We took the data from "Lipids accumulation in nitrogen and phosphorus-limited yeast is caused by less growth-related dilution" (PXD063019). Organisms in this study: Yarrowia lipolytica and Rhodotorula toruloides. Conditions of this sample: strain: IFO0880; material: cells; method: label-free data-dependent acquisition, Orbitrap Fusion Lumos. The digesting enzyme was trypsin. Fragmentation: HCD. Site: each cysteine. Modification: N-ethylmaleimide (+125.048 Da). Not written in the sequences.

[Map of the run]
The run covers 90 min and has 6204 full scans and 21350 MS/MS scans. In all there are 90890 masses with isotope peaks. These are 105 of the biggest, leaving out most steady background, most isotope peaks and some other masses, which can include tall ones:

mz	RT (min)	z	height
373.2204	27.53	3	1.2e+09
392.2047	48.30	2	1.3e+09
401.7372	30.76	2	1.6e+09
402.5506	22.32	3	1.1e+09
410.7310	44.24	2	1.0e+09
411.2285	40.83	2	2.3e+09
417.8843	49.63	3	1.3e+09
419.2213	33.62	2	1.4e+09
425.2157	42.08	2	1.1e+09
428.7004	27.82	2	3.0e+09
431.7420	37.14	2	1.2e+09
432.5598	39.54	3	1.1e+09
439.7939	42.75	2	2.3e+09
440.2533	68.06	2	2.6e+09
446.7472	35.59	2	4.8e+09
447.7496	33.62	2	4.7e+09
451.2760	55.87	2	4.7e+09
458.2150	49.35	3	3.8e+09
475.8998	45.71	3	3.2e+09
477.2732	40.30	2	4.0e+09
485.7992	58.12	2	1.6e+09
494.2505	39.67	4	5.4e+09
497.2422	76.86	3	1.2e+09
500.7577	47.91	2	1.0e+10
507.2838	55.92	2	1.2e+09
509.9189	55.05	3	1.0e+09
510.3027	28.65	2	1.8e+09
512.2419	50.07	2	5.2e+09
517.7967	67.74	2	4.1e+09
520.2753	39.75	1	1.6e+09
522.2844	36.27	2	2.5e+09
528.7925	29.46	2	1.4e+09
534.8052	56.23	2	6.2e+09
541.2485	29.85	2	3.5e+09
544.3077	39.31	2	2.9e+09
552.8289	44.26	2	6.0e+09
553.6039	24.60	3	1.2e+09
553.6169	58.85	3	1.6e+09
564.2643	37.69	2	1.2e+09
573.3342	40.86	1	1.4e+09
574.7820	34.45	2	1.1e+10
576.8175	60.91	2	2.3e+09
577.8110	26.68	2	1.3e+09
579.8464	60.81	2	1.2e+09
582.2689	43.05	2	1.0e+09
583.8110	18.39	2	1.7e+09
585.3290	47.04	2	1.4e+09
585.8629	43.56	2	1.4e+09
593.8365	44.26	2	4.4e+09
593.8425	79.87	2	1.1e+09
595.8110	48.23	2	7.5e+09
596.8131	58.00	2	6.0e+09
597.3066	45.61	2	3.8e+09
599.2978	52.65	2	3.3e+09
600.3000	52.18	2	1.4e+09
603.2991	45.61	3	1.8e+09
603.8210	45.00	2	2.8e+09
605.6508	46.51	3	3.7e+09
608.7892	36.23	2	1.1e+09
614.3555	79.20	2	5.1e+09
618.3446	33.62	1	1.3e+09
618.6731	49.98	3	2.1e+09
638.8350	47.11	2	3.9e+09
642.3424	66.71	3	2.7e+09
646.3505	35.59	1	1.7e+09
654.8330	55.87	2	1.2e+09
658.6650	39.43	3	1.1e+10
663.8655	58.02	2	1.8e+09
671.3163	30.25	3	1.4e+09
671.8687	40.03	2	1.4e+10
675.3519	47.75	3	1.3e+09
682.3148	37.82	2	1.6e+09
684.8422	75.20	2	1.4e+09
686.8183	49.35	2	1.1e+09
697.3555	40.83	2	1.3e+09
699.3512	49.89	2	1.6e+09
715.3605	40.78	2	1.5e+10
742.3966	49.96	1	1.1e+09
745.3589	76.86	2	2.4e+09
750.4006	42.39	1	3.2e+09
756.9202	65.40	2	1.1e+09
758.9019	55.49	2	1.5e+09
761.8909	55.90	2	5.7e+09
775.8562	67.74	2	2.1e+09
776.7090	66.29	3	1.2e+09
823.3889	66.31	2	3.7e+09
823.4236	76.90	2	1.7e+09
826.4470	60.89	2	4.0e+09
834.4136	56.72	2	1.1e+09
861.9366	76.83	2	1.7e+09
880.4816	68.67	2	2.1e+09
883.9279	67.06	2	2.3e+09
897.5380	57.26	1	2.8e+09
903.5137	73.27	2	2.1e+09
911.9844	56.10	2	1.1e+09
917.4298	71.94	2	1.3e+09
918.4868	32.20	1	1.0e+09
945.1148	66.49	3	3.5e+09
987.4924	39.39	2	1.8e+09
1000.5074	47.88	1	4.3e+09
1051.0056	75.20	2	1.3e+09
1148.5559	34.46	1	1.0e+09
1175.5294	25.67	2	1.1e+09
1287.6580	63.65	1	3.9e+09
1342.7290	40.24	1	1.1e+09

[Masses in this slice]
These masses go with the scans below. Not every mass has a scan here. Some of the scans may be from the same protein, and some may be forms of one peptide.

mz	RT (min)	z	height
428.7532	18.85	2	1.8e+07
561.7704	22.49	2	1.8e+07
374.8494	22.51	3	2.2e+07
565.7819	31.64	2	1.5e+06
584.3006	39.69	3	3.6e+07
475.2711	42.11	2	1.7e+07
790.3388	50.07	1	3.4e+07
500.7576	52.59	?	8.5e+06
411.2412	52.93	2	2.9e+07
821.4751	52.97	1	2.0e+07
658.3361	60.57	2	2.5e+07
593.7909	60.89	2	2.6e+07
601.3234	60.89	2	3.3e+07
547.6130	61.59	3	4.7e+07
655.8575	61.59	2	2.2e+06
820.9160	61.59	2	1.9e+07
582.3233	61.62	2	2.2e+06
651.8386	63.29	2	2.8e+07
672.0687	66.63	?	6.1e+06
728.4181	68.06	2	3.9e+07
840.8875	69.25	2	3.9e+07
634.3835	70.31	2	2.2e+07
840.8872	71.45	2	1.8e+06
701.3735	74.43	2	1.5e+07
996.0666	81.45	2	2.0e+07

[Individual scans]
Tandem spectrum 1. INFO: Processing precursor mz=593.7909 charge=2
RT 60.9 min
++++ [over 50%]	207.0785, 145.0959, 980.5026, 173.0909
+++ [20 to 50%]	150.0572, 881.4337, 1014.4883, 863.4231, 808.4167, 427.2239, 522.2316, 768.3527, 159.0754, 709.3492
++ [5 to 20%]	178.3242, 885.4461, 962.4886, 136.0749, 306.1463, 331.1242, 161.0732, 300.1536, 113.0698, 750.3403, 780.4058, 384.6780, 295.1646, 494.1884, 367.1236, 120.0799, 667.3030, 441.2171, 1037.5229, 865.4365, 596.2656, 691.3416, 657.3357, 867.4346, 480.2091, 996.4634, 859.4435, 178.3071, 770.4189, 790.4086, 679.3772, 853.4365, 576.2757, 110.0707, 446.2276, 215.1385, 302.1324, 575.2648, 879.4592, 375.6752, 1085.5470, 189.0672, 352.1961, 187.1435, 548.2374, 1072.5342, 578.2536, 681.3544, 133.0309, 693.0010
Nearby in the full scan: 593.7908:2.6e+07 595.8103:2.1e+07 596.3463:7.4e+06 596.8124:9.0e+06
Possible identities:
1. TAEDIHTLVGM	0.99
From: Eukaryotic translation initiation factor 3 subunit A (TIF32, A0A2T0A436)
Fragment ions:
y1: 150.06
y2: 207.08
y3: 306.15
y6: 657.34
y7: 770.42
y8: 885.45
y9: 1014.49
b2: 173.09
b3: 302.13
b6: 667.30
b7: 768.35
b7++: 384.68
b8: 881.43
b8++: 441.22
b9: 980.50
b10: 1037.52
y2-H2O: 189.07
y8-H2O: 867.43
b7-H2O: 750.34
b7-H2O++: 375.68
b8-H2O: 863.42
b9-H2O: 962.49
a2: 145.10
a8: 853.44
internal TL-CO: 187.14
internal TL: 215.14
internal IHT: 352.20
H immonium: 110.07

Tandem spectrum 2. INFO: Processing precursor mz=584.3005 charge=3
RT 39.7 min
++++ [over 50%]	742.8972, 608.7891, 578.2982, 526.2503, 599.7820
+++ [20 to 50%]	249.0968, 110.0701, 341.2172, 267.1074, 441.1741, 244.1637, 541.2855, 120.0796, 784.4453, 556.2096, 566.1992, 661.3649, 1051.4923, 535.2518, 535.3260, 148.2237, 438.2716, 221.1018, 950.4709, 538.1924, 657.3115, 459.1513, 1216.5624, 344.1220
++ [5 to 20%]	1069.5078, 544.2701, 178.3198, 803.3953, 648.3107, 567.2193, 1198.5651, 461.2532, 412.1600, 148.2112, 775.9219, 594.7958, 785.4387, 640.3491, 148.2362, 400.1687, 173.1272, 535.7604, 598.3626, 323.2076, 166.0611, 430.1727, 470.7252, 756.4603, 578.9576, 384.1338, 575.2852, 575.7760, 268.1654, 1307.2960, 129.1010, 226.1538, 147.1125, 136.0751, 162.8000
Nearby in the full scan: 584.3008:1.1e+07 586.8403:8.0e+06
Possible identities:
1. EHYLRPASDFPPPPK	0.99
From: Ribosomal RNA-processing protein 44 (FGENESH: predicted gene_3.156, A0A0K3C816)
Fragment ions:
y1: 147.11
y2: 244.16
y3: 341.22
y4: 438.27
y5: 535.33
y5++: 268.17
y12++: 661.36
y13++: 742.90
y14+++: 541.29
b2: 267.11
b3: 430.17
b9: 1069.51
b9++: 535.25
b10: 1216.56
b10++: 608.79
b11++: 657.31
y1-H2O: 129.10
y2-H2O: 226.15
y3-H2O: 323.21
b2-H2O: 249.10
b3-H2O: 412.16
b9-H2O: 1051.49
b9-H2O++: 526.25
b10-H2O: 1198.57
b10-H2O++: 599.78
b11-H2O++: 648.31
p-H2O+++: 578.30
H immonium: 110.07
F immonium: 120.08
Y immonium: 136.08

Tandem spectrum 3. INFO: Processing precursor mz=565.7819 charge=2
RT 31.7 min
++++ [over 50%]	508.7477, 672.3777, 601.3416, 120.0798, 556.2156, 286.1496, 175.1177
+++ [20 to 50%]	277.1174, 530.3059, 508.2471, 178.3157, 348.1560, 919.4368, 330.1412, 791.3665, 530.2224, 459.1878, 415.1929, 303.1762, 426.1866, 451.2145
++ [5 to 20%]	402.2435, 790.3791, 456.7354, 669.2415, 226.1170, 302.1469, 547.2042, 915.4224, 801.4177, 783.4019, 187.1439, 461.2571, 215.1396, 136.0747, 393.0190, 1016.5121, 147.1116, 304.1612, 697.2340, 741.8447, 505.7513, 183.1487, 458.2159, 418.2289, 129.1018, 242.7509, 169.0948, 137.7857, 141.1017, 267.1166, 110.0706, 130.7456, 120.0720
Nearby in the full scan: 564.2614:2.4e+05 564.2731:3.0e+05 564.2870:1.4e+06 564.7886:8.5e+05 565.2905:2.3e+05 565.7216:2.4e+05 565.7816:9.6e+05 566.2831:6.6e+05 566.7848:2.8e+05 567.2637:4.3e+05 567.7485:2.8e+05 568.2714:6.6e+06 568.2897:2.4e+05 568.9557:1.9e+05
Possible identities:
1. [Glu->pyro-Glu]-EAFEAAQVQR	0.75
2. none of these	0.25
From: Eukaryotic translation initiation factor 3 subunit A (TIF32, A0A2T0A436), if the peptide is right
Fragment ions:
y1: 175.12
y2: 303.18
y3: 402.24
y4: 530.31
y5: 601.34
y6: 672.38
y7: 801.42
b3: 330.14
b4: 459.19
b5: 530.22
y2-NH3: 286.15
y7-H2O: 783.40
a3: 302.15
internal FE: 277.12
internal AFE: 348.16
F immonium: 120.08

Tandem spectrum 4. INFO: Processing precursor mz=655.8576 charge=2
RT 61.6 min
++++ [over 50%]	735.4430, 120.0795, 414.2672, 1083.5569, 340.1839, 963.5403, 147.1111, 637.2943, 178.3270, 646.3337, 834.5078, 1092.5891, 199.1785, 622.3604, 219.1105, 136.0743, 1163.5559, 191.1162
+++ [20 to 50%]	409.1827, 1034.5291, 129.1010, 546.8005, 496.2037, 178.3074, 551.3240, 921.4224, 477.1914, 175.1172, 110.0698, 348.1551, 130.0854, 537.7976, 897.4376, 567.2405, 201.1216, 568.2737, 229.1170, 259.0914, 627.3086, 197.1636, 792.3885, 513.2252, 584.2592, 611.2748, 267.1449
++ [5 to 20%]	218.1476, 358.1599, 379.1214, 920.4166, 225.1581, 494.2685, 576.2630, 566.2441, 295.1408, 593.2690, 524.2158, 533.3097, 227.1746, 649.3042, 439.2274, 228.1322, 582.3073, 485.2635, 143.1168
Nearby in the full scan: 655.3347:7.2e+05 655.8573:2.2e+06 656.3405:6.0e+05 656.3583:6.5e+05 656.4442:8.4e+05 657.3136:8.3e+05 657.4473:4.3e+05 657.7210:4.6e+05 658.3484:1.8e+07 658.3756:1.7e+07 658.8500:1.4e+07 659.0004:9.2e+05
Possible identities:
1. FAEEVLAHPVAK	0.99
From: RHTO0S03e06018g1_1 (RHTO0S_03e06018g, A0A061AKV2)
Fragment ions:
y1: 147.11
y2: 218.15
y4: 414.27
y5: 551.32
y6: 622.36
y7: 735.44
y8: 834.51
y10: 1092.59
y10++: 546.80
b2: 219.11
b3: 348.16
b4: 477.19
b5: 576.26
b8: 897.44
y1-H2O: 129.10
y1-NH3: 130.09
y2-NH3: 201.12
y10-H2O++: 537.80
a2: 191.12
internal EV: 229.12
internal EE: 259.09
internal EEV: 358.16
H immonium: 110.07
F immonium: 120.08

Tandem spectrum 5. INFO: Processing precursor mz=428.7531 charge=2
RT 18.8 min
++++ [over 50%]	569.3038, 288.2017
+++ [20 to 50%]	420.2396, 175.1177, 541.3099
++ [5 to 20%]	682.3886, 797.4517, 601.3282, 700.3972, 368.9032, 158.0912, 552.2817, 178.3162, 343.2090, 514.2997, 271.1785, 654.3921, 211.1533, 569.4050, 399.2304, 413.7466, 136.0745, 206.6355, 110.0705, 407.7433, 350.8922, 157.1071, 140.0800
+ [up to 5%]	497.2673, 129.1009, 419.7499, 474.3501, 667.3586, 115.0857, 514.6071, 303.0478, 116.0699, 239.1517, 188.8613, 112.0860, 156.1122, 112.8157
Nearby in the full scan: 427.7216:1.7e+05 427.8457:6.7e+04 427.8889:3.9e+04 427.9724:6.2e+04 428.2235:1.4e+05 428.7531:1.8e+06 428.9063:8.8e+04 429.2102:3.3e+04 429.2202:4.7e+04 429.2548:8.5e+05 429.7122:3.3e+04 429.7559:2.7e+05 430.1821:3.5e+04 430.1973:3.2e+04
Possible identities:
1. RVSPELR	0.85
2. none of these	0.15
From: Eukaryotic translation initiation factor 3 subunit A (TIF32, A0A2T0A436)
Fragment ions:
y1: 175.12
y2: 288.20
y4: 514.30
y5: 601.33
y6: 700.40
b3: 343.21
b5: 569.30
b6: 682.39
y1-H2O: 157.11
y1-NH3: 158.09
y2-NH3: 271.18
y3-H2O: 399.23
y4-NH3: 497.27
b2-NH3: 239.15
b5-NH3: 552.28
a5: 541.31
a6: 654.39
p-H2O++: 419.75
p-NH3++: 420.24
R-NH3 immonium: 112.09

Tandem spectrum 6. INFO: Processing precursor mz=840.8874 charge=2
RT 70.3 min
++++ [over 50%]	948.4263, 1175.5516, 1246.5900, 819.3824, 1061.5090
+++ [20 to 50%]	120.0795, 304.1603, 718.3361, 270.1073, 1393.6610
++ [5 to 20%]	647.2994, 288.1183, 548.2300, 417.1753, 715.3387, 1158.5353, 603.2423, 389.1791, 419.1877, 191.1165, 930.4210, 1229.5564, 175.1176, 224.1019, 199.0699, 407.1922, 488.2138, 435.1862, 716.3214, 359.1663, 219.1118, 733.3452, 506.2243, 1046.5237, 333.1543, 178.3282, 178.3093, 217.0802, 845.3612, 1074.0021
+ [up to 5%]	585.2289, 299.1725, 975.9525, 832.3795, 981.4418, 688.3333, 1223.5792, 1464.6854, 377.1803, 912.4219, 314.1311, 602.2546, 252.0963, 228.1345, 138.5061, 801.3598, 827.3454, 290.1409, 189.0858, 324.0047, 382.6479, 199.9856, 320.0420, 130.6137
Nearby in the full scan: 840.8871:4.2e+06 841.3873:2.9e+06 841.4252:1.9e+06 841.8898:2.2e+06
Possible identities:
1. ESAFANLETAVEDER	0.99
From: Eukaryotic translation initiation factor 3 subunit A (TIF32, A0A2T0A436)
Fragment ions:
y1: 175.12
y2: 304.16
y3: 419.19
y4: 548.23
y5: 647.30
y6: 718.34
y7: 819.38
y8: 948.43
y9: 1061.51
y10: 1175.55
y11: 1246.59
y12: 1393.66
y13: 1464.69
b2: 217.08
b3: 288.12
b4: 435.19
b5: 506.22
b7: 733.35
y8-H2O: 930.42
y10-NH3: 1158.54
y11-NH3: 1229.56
y12-H2O++: 688.33
b2-H2O: 199.07
b3-H2O: 270.11
b4-H2O: 417.18
b5-H2O: 488.21
b6-H2O: 602.25
b6-NH3: 603.24
b7-H2O: 715.34
b7-NH3: 716.32
b8-NH3: 845.36
a2: 189.09
a4: 407.19
p-NH3++: 832.38
internal AF-CO: 191.12
internal AF: 219.11
internal NL: 228.13
internal ANL: 299.17
internal FAN: 333.15
internal SAFA: 377.18
F immonium: 120.08

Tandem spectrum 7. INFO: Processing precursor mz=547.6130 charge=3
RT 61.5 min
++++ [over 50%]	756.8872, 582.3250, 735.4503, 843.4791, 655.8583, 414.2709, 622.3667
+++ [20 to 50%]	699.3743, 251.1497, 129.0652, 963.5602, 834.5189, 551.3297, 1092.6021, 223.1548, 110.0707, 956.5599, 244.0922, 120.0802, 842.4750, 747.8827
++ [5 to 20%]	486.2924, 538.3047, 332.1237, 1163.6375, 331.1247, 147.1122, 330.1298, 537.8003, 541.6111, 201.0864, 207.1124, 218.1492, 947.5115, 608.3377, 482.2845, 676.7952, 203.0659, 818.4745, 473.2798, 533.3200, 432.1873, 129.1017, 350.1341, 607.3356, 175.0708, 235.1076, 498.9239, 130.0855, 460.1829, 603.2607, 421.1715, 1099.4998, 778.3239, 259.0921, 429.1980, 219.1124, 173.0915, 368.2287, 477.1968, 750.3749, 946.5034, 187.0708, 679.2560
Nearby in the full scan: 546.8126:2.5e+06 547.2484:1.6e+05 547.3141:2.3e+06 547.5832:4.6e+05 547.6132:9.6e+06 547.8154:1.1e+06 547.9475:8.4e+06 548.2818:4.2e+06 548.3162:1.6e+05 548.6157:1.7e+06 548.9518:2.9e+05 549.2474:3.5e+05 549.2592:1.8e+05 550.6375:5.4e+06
Against scan 4, the neutral mass is about 330.12 Da heavier. The two peak together, so the shorter may have broken off the longer in the ion source. Shared peaks include scan 4's y1, y2, y4, y5, y6, y7, y8 and y10.
Possible identities:
1. GADSFAEEVLAHPVAK	0.99
From: RHTO0S03e06018g1_1 (RHTO0S_03e06018g, A0A061AKV2)
Fragment ions:
y1: 147.11
y2: 218.15
y4: 414.27
y5: 551.33
y6: 622.37
y7: 735.45
y7++: 368.23
y8: 834.52
y9: 963.56
y9++: 482.28
y10: 1092.60
y11: 1163.64
y11++: 582.33
y12++: 655.86
y13++: 699.37
y14++: 756.89
b2: 129.07
b3: 244.09
b4: 331.12
y1-H2O: 129.10
y1-NH3: 130.09
y9-H2O++: 473.28
y10-H2O++: 537.80
y14-H2O++: 747.88
b5-H2O: 460.18
p-H2O+++: 541.61
internal AE-CO: 173.09
internal DS-CO: 175.07
internal AD: 187.07
internal AE: 201.09
internal DS: 203.07
internal SF-CO: 207.11
internal FA: 219.11
internal SF: 235.11
internal EE: 259.09
internal AEE: 330.13
internal DSF-H2O: 332.12
internal DSF: 350.13
internal ADSF: 421.17
internal AEEV: 429.20
internal FAEE: 477.20
H immonium: 110.07
F immonium: 120.08
y10-H2O++ 13C: 538.30

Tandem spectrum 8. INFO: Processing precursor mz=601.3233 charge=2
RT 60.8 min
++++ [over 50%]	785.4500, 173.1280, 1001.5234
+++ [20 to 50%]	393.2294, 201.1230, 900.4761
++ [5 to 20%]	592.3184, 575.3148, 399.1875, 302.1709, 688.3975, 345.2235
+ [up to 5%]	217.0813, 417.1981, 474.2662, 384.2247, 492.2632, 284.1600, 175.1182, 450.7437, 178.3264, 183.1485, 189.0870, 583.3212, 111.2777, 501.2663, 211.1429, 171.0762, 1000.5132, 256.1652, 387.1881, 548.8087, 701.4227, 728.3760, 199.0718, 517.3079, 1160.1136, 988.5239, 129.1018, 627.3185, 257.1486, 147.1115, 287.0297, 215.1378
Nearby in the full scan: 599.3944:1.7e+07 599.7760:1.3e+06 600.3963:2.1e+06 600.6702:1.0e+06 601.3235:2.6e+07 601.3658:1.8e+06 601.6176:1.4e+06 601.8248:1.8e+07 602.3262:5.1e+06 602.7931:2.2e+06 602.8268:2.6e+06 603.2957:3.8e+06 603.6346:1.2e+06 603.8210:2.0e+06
Possible identities:
1. SLTDPLTEGIR	0.99
From: Ribosomal RNA-processing protein 44 (FGENESH: predicted gene_3.156, A0A0K3C816)
Fragment ions:
y1: 175.12
y3: 345.22
y4: 474.27
y5: 575.31
y6: 688.40
y7: 785.45
y7++: 393.23
y8: 900.48
y8++: 450.74
y9: 1001.52
y9++: 501.27
b2: 201.12
b3: 302.17
b4: 417.20
b7: 728.38
y7-H2O++: 384.22
y9-H2O++: 492.26
b3-H2O: 284.16
b4-H2O: 399.19
a2: 173.13
p-H2O++: 592.32
internal PL-CO: 183.15
internal TD-CO: 189.09
internal TD-H2O: 199.07
internal PL: 211.14
internal LT: 215.14
internal TD: 217.08

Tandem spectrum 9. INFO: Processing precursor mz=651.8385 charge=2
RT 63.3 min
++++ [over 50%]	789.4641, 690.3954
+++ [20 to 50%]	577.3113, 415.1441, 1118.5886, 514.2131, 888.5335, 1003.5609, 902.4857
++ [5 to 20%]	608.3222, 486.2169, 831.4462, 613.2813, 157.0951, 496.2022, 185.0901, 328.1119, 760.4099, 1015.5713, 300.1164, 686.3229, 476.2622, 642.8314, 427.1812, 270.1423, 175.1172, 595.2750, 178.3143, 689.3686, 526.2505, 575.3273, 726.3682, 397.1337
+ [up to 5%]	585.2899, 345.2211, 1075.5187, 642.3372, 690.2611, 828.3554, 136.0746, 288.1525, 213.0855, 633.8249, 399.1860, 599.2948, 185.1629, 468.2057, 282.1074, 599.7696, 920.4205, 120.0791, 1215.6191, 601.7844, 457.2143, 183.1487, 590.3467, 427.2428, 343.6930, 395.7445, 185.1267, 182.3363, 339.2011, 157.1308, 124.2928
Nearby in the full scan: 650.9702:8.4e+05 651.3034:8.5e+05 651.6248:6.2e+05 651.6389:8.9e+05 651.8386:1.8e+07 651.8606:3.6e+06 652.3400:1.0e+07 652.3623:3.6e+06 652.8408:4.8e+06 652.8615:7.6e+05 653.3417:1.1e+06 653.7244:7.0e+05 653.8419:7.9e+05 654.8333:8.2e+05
Possible identities:
1. SPDDVVITMAVR	0.99
From: RHTO0S03e06018g1_1 (RHTO0S_03e06018g, A0A061AKV2)
Fragment ions:
y1: 175.12
y3: 345.22
y4: 476.26
y5: 577.31
y6: 690.40
y7: 789.46
y8: 888.53
y9: 1003.56
y10: 1118.59
y11: 1215.62
y11++: 608.32
b2: 185.09
b3: 300.12
b4: 415.14
b5: 514.21
b6: 613.28
b7: 726.37
b3-H2O: 282.11
b4-H2O: 397.13
b5-H2O: 496.20
b6-H2O: 595.28
a2: 157.10
a5: 486.22
a6: 585.29
p-H2O++: 642.83
internal PD: 213.09
internal PDD: 328.11
internal PDDV: 427.18
internal PDDVV: 526.25
Probable co-eluting peptide: TSVLAAANPVFGR [z=2] - b3 288.15, y5 575.33, y6 689.37, y7 760.41, y8 831.45, y9 902.49, y10 1015.57

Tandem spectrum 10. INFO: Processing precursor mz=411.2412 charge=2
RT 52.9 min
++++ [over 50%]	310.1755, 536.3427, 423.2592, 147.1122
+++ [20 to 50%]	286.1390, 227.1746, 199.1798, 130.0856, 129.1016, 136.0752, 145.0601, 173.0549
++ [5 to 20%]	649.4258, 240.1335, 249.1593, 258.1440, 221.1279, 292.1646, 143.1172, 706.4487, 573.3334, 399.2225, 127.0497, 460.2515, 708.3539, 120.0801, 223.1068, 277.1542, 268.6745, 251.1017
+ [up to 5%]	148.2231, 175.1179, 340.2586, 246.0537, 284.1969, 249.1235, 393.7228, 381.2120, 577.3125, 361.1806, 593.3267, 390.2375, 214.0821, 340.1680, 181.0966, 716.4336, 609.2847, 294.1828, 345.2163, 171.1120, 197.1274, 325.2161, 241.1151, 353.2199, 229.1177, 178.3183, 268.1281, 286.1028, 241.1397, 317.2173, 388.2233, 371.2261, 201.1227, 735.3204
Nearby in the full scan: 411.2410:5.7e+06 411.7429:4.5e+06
Possible identities:
1. DGLILYK	0.99
From: Eukaryotic translation initiation factor 3 subunit A (TIF32, A0A2T0A436)
Fragment ions:
y1: 147.11
y2: 310.18
y3: 423.26
y4: 536.34
y4++: 268.67
y5: 649.43
y5++: 325.22
y6: 706.45
b2: 173.05
b3: 286.14
b4: 399.22
y1-H2O: 129.10
y1-NH3: 130.09
y2-H2O: 292.16
y6-NH3++: 345.22
b3-H2O: 268.13
b4-H2O: 381.21
a2: 145.06
a3: 258.14
a4: 371.23
internal GL-CO: 143.12
internal GL: 171.11
internal LI-CO: 199.18
internal LI: 227.17
internal LY-CO: 249.16
internal LY: 277.15
internal GLI: 284.20
internal LIL: 340.26
internal ILY: 390.24
Y immonium: 136.08

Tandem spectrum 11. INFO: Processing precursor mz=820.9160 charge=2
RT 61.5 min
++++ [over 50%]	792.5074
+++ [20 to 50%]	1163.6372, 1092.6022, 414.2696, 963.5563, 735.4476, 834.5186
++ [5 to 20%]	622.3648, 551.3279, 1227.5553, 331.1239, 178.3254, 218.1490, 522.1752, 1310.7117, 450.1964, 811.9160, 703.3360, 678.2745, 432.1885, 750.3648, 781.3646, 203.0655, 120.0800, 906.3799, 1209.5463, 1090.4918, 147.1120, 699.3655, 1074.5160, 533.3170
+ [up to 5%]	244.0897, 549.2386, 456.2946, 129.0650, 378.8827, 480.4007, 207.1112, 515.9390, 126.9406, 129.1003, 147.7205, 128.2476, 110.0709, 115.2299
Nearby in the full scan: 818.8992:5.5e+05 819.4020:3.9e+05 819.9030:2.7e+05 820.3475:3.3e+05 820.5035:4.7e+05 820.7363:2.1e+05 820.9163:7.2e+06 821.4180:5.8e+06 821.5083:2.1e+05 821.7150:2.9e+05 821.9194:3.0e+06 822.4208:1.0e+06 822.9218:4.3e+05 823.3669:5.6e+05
Same neutral mass as scan 7, in a different charge state and at about the same time. Recurring here: scan 7's y5, y6, y7, y8, y9, y10, y11 and y13++.
Possible identities:
1. GADSFAEEVLAHPVAK	0.99
From: RHTO0S03e06018g1_1 (RHTO0S_03e06018g, A0A061AKV2)
Fragment ions:
y1: 147.11
y2: 218.15
y4: 414.27
y5: 551.33
y6: 622.36
y7: 735.45
y8: 834.52
y9: 963.56
y10: 1092.60
y11: 1163.64
y12: 1310.71
y13++: 699.37
b2: 129.07
b3: 244.09
b4: 331.12
b7: 678.27
b9: 906.38
b11: 1090.49
b12: 1227.56
y1-H2O: 129.10
b12-H2O: 1209.55
b14-H2O++: 703.34
p-H2O++: 811.92
internal DS: 203.07
H immonium: 110.07
F immonium: 120.08

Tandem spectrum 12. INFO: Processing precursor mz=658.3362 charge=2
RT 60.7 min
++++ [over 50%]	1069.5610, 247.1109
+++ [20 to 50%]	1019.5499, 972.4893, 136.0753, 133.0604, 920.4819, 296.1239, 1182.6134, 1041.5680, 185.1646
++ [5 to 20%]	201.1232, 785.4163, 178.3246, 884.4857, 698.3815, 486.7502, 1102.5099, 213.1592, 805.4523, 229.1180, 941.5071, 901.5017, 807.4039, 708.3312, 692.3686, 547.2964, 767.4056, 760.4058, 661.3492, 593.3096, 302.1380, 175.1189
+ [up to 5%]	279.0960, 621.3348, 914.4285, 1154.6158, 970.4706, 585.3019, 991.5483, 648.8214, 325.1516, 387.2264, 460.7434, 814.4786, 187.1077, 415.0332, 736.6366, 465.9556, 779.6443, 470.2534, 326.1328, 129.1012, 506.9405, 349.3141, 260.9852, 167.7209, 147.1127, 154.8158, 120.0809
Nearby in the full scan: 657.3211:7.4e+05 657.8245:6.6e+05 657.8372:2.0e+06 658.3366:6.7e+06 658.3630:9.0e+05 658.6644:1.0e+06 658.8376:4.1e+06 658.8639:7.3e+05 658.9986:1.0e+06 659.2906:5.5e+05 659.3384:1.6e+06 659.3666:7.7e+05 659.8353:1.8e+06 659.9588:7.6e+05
Possible identities:
1. RADELLSVGQPM	0.99
From: Eukaryotic translation initiation factor 3 subunit A (TIF32, A0A2T0A436)
Fragment ions:
y2: 247.11
b5: 585.30
b6: 698.38
b7: 785.42
b8: 884.49
b9: 941.51
b10: 1069.56
b7-H2O: 767.41
a10: 1041.57

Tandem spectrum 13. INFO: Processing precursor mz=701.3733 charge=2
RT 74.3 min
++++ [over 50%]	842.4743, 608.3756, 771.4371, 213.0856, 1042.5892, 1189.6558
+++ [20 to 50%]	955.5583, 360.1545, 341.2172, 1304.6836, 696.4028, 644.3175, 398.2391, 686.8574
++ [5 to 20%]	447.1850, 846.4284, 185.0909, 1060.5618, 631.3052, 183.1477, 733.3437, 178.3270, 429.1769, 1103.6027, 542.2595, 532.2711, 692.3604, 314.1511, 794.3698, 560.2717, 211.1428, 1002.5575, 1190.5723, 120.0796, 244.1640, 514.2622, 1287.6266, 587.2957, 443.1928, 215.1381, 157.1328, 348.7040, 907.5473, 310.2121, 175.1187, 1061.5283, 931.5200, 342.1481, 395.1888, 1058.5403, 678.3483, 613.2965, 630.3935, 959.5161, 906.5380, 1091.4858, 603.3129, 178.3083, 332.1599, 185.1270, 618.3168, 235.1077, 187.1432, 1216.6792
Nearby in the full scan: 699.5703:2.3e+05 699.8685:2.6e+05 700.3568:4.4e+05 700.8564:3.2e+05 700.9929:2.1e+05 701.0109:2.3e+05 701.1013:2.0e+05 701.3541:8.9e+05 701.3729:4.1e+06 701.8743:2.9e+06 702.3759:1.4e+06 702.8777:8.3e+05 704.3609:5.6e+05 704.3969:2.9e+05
Possible identities:
1. PDFSLAYPLGPPK	0.99
From: Small ribosomal subunit protein bS18m (RHTO0S_01e12376g, A0A061AFW6)
Fragment ions:
y2: 244.16
y3: 341.22
y4: 398.24
y6: 608.38
y7: 771.44
y8: 842.47
y9: 955.56
y10: 1042.59
y11: 1189.66
y12: 1304.68
b2: 213.09
b3: 360.15
b4: 447.19
b5: 560.27
b6: 631.31
b7: 794.37
b10: 1061.53
b3-H2O: 342.15
b4-H2O: 429.18
b5-H2O: 542.26
b6-H2O: 613.30
a2: 185.09
a3: 332.16
a5: 532.27
a6: 603.31
p-H2O++: 692.36
internal LA-CO: 157.13
internal PL-CO: 183.15
internal LA: 185.13
internal PL: 211.14
internal FS: 235.11
F immonium: 120.08

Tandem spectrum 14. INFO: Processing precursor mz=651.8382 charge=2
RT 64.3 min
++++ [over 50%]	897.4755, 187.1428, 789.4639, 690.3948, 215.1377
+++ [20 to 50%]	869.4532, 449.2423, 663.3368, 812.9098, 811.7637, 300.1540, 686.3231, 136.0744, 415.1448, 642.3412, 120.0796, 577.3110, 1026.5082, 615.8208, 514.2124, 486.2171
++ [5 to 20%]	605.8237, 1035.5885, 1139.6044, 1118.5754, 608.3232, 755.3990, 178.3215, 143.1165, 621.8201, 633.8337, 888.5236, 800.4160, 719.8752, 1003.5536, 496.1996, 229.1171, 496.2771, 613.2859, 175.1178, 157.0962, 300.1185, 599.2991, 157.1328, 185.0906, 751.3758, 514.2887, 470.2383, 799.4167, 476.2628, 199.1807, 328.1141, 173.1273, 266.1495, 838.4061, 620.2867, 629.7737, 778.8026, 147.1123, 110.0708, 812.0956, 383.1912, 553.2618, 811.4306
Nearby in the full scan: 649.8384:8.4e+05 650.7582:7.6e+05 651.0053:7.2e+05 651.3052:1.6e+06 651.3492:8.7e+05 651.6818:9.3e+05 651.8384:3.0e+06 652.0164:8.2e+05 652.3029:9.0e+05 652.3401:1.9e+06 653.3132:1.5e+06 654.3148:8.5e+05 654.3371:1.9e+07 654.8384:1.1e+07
Same precursor as scan 9. Recurring here: that scan's y4, y5, y6, y7, y8, y9, y10 and y11++.
Possible identities:
1. SPDDVVITMAVR	0.99
From: RHTO0S03e06018g1_1 (RHTO0S_03e06018g, A0A061AKV2)
Fragment ions:
y1: 175.12
y4: 476.26
y5: 577.31
y6: 690.39
y7: 789.46
y8: 888.52
y9: 1003.55
y10: 1118.58
y11++: 608.32
b2: 185.09
b3: 300.12
b4: 415.14
b5: 514.21
b6: 613.29
b5-H2O: 496.20
a2: 157.10
a5: 486.22
internal PDD: 328.11

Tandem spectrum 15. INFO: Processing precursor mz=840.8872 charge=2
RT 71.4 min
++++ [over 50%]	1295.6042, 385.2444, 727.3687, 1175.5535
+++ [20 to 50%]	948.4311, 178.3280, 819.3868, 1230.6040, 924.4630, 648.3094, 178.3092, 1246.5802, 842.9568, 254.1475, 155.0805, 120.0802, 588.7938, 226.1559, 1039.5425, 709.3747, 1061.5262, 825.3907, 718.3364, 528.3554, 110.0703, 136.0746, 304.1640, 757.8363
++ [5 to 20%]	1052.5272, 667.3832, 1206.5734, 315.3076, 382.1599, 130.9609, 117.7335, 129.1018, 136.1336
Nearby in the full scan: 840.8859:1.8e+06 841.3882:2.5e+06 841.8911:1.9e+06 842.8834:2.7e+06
The same precursor as scan 6. Shared peaks include scan 6's y2, y6, y7, y8, y9, y10 and y11.
Possible identities:
1. ESAFANLETAVEDER	0.99
From: Eukaryotic translation initiation factor 3 subunit A (TIF32, A0A2T0A436)
Fragment ions:
y2: 304.16
y6: 718.34
y7: 819.39
y8: 948.43
y9: 1061.53
y10: 1175.55
y11: 1246.58
F immonium: 120.08

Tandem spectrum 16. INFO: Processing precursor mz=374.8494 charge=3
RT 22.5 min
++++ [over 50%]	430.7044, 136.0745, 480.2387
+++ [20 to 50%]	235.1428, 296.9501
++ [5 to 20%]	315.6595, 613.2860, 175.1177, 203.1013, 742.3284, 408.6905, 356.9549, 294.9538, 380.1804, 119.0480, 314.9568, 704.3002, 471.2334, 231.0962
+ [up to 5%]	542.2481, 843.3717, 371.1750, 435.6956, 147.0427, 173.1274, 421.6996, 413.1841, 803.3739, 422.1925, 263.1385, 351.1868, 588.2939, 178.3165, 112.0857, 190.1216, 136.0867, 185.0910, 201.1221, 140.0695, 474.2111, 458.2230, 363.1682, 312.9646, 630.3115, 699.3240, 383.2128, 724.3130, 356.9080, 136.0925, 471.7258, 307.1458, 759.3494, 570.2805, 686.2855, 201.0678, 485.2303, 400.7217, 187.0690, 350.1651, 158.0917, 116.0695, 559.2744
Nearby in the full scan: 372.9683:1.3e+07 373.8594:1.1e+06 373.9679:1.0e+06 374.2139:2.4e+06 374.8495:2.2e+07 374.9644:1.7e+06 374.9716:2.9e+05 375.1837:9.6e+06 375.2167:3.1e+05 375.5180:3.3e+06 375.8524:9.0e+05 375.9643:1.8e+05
Possible identities:
1. YVTEACRR	0.99
From: Eukaryotic translation initiation factor 3 subunit A (TIF32, A0A2T0A436)
Fragment ions:
y1: 175.12
y3: 559.27
y4: 630.31
y4++: 315.66
y5: 759.35
y5++: 380.18
y6++: 430.70
y7++: 480.24
b2: 263.14
y1-NH3: 158.09
y3-NH3: 542.25
y4-NH3: 613.29
y4-NH3++: 307.15
y5-NH3: 742.33
y5-H2O++: 371.18
y6-NH3: 843.37
y6-H2O++: 421.70
y6-NH3++: 422.19
y7-H2O++: 471.23
y7-NH3++: 471.73
a2: 235.14
internal VT-CO: 173.13
internal VT: 201.12
internal TE-CO: 203.10
internal TE: 231.10
R-NH3 immonium: 112.09
Y immonium: 136.07

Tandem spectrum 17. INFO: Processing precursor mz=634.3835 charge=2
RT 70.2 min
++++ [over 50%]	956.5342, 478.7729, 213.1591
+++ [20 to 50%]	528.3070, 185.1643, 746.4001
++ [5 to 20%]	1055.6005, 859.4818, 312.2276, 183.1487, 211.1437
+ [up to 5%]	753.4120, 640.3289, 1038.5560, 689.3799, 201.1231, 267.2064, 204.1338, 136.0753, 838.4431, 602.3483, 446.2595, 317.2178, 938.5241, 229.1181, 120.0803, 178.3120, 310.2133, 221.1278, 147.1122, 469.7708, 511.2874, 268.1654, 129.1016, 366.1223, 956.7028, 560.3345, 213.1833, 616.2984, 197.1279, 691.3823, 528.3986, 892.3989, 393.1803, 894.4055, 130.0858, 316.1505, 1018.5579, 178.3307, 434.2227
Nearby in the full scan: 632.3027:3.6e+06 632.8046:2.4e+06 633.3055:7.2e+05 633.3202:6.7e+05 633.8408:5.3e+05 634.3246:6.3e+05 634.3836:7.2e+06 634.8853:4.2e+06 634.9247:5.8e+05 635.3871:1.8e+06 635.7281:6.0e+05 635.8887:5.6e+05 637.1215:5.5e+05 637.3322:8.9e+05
Possible identities:
1. LVVPLGSGVEIGK	0.99
From: Eukaryotic translation initiation factor 3 subunit A (TIF32, A0A2T0A436)
Fragment ions:
y1: 147.11
y2: 204.13
y3: 317.22
y4: 446.26
y6: 602.35
y7: 689.38
y8: 746.40
y9: 859.48
y10: 956.53
y10++: 478.77
y11: 1055.60
y11++: 528.31
b2: 213.16
b3: 312.23
y1-H2O: 129.10
y1-NH3: 130.09
y10-H2O: 938.52
y10-H2O++: 469.77
a2: 185.16
internal PL-CO: 183.15
internal VP: 197.13
internal VE-CO: 201.12
internal PL: 211.14
internal VE: 229.12
internal PLG: 268.17
internal VPL: 310.21
internal PLGSGV: 511.29

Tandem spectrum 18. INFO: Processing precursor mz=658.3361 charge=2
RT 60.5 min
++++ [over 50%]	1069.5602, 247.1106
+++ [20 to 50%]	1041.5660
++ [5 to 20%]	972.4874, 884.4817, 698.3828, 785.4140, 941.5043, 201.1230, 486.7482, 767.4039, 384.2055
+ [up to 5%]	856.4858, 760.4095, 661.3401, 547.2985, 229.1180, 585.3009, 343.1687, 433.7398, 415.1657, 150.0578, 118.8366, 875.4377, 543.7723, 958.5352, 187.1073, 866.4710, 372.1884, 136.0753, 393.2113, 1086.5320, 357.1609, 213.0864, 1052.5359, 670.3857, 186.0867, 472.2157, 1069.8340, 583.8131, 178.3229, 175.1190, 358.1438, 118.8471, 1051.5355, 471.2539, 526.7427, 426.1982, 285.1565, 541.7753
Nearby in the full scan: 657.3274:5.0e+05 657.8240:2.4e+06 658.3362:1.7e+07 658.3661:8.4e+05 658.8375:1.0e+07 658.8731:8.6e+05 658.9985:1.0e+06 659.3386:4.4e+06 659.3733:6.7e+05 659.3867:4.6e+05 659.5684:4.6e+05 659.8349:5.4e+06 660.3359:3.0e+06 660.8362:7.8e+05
The same precursor as scan 12 and at about the same time. The peaks in common include scan 12's b5, b6, b7, b8, b9, b10 and y2.
Possible identities:
1. RADELLSVGQPM	0.99
From: Eukaryotic translation initiation factor 3 subunit A (TIF32, A0A2T0A436)
Fragment ions:
y1: 150.06
y2: 247.11
b3: 343.17
b4: 472.22
b5: 585.30
b6: 698.38
b7: 785.41
b7++: 393.21
b8: 884.48
b9: 941.50
b9++: 471.25
b10: 1069.56
b11++: 583.81
y3-H2O: 357.16
y3-NH3: 358.14
y4-NH3: 415.17
b7-H2O: 767.40
b7-H2O++: 384.21
b8-H2O: 866.47
b8-H2O++: 433.74
b10-NH3: 1052.54
a6: 670.39
a8: 856.49
a10: 1041.57
internal GQ: 186.09
internal SV: 187.11
internal LS: 201.12
internal VGQ: 285.16
internal SVGQ: 372.19

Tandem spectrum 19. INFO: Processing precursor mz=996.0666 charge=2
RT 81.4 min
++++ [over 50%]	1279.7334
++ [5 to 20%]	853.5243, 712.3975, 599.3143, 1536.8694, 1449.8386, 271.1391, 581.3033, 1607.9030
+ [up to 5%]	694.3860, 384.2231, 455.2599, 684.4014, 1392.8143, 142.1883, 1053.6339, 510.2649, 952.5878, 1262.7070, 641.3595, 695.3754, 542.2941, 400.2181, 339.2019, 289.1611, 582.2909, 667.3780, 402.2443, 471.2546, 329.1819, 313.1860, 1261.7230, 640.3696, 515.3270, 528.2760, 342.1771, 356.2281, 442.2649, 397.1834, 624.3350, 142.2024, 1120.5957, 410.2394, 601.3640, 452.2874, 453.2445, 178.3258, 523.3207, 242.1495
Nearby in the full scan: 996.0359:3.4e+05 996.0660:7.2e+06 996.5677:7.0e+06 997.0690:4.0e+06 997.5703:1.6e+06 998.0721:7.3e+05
Possible identities:
1. AAQIASGIPETVPLQIINR	0.99
From: RHTO0S03e06018g1_1 (RHTO0S_03e06018g, A0A061AKV2)
Fragment ions:
y2: 289.16
y3: 402.24
y4: 515.33
y7: 853.52
y8: 952.59
y9: 1053.63
y11: 1279.73
y11++: 640.37
y12: 1392.81
y13: 1449.84
y14: 1536.87
y15: 1607.90
b3: 271.14
b4: 384.22
b5: 455.26
b6: 542.29
b7: 599.31
b8: 712.40
y11-H2O: 1261.72
y11-NH3: 1262.71
b7-H2O: 581.30
b7-NH3: 582.29
b8-H2O: 694.39
b8-NH3: 695.38
b12-H2O: 1120.60
a4: 356.23
a8: 684.40
internal QI: 242.15
internal AQI: 313.19
internal IASG: 329.18
internal PLQ: 339.20
internal QIAS: 400.22
internal PLQI: 452.29

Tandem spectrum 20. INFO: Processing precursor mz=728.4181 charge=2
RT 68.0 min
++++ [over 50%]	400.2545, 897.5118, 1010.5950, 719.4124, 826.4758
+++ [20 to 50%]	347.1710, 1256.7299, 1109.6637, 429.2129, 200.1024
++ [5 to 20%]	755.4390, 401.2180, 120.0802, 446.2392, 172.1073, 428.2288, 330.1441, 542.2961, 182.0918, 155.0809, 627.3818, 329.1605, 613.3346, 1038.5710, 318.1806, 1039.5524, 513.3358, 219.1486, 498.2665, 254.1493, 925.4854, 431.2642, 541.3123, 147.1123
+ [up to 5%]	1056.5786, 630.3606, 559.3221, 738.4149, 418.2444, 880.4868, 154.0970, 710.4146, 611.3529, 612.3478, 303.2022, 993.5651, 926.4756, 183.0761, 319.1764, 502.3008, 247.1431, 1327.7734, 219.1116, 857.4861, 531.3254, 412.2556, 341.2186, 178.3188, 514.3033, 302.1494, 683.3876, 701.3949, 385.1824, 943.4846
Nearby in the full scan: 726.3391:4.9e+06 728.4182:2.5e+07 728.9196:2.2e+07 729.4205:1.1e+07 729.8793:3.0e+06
Possible identities:
1. QAFVLAAQNIPGVK	0.99
From: Large ribosomal subunit protein uL4m (RHTO0S_14e00364g, A0A061BCW8)
Fragment ions:
y1: 147.11
y3: 303.20
y4: 400.25
y5: 513.34
y6: 627.38
y7: 755.44
y8: 826.48
y9: 897.51
y10: 1010.60
y11: 1109.66
y12: 1256.73
y13: 1327.77
b2: 200.10
b3: 347.17
b4: 446.24
b5: 559.32
b6: 630.36
b7: 701.39
b10: 1056.58
y7-NH3: 738.41
y9-NH3: 880.49
y10-NH3: 993.57
b2-H2O: 182.09
b2-NH3: 183.08
b3-H2O: 329.16
b3-NH3: 330.14
b4-H2O: 428.23
b4-NH3: 429.21
b5-H2O: 541.31
b5-NH3: 542.30
b6-H2O: 612.35
b6-NH3: 613.33
b7-H2O: 683.39
b9-H2O: 925.49
b9-NH3: 926.48
b10-H2O: 1038.57
b10-NH3: 1039.55
a2: 172.11
a3: 319.18
a4: 418.24
a5: 531.33
p-H2O++: 719.41
internal PG: 155.08
internal AF: 219.11
internal FV-CO: 219.15
internal FV: 247.14
internal PGV: 254.15
internal AFV: 318.18
internal AAQN: 385.18
internal AFVL: 431.26
F immonium: 120.08

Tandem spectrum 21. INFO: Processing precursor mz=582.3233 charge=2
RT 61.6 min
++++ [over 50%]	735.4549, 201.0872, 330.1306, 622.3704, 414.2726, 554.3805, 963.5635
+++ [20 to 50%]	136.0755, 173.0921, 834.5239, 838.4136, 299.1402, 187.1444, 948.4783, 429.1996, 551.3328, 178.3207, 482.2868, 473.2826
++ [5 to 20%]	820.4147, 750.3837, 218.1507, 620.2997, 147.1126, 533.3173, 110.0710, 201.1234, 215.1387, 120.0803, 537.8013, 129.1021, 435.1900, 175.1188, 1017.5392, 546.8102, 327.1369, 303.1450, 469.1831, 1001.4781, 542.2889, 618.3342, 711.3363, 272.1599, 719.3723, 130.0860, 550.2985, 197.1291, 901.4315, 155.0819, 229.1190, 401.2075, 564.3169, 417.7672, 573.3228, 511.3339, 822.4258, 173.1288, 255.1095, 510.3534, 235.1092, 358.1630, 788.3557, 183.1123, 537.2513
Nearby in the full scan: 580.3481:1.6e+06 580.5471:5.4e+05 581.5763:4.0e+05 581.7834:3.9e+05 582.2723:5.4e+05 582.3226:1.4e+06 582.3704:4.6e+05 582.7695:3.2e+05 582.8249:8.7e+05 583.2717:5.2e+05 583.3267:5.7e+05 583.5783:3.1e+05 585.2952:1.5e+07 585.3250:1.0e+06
Against scan 4, the neutral mass is about 147.07 Da lighter. The peaks in common include scan 4's y1, y2, y4, y5, y6, y7, y8 and y10++. Shifted by that mass: scan 4's b3 to 201.09 (b2 here), b4 to 330.13 (b3 here), b5 to 429.20 (b4 here), b8 to 750.38 (b7 here).
Possible identities:
1. AEEVLAHPVAK	0.99
From: RHTO0S03e06018g1_1 (RHTO0S_03e06018g, A0A061AKV2)
Fragment ions:
y1: 147.11
y2: 218.15
y4: 414.27
y5: 551.33
y6: 622.37
y7: 735.45
y8: 834.52
y8++: 417.77
y9: 963.56
y9++: 482.29
y10++: 546.81
b2: 201.09
b3: 330.13
b4: 429.20
b5: 542.29
b7: 750.38
b10: 1017.54
y1-H2O: 129.10
y1-NH3: 130.09
y2-NH3: 201.12
y9-H2O++: 473.28
y10-H2O++: 537.80
a2: 173.09
a4: 401.21
p-H2O++: 573.32
internal PV: 197.13
internal EV: 229.12
internal EEV: 358.16
H immonium: 110.07

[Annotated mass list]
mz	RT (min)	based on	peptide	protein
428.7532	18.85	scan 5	RVSPELR	TIF32
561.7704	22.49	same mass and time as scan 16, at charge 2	YVTEACRR	TIF32
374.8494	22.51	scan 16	YVTEACRR	TIF32
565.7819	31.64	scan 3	[Glu->pyro-Glu]-EAFEAAQVQR (uncertain)	TIF32, if the peptide is right
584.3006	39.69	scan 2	EHYLRPASDFPPPPK	Ribosomal RNA-processing protein 44 (A0A0K3C816)
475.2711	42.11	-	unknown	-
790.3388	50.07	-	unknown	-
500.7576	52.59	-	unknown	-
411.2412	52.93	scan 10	DGLILYK	TIF32
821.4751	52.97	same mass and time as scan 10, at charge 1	DGLILYK	TIF32
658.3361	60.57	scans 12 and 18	RADELLSVGQPM	TIF32
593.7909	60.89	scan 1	TAEDIHTLVGM	TIF32
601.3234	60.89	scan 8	SLTDPLTEGIR	Ribosomal RNA-processing protein 44 (A0A0K3C816)
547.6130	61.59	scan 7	GADSFAEEVLAHPVAK	RHTO0S03e06018g1_1 (A0A061AKV2)
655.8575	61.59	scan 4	FAEEVLAHPVAK	RHTO0S03e06018g1_1 (A0A061AKV2)
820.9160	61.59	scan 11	GADSFAEEVLAHPVAK	RHTO0S03e06018g1_1 (A0A061AKV2)
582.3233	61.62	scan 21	AEEVLAHPVAK	RHTO0S03e06018g1_1 (A0A061AKV2)
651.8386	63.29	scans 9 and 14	SPDDVVITMAVR	RHTO0S03e06018g1_1 (A0A061AKV2)
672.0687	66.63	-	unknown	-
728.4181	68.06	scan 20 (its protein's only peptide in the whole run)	QAFVLAAQNIPGVK	Large ribosomal subunit protein uL4m (A0A061BCW8) (rests on one peptide)
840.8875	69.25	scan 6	ESAFANLETAVEDER	TIF32
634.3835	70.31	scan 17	LVVPLGSGVEIGK	TIF32
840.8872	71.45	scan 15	ESAFANLETAVEDER	TIF32
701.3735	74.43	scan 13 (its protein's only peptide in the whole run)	PDFSLAYPLGPPK	Small ribosomal subunit protein bS18m (A0A061AFW6) (rests on one peptide)
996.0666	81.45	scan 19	AAQIASGIPETVPLQIINR	RHTO0S03e06018g1_1 (A0A061AKV2)

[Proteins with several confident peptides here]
- Scans 1, 5, 6, 10, 12, 15, 16, 17 and 18: 7 peptides of Eukaryotic translation initiation factor 3 subunit A (TIF32, A0A2T0A436). These scans cover residues 12-23, 68-74, 255-265, 340-352, 395-401, 486-493 and 576-590 of its 1070 residues. Scan 3 may belong here too.
- Scans 2 and 8: 2 peptides of Ribosomal RNA-processing protein 44 (FGENESH: predicted gene_3.156, A0A0K3C816). These scans cover residues 44-58 and 667-677 of its 1020 residues.
- Scans 4, 7, 9, 11, 14, 19 and 21: 5 peptides of RHTO0S03e06018g1_1 (RHTO0S_03e06018g, A0A061AKV2). These scans cover residues 24-35, 92-110 and 149-164 of its 420 residues.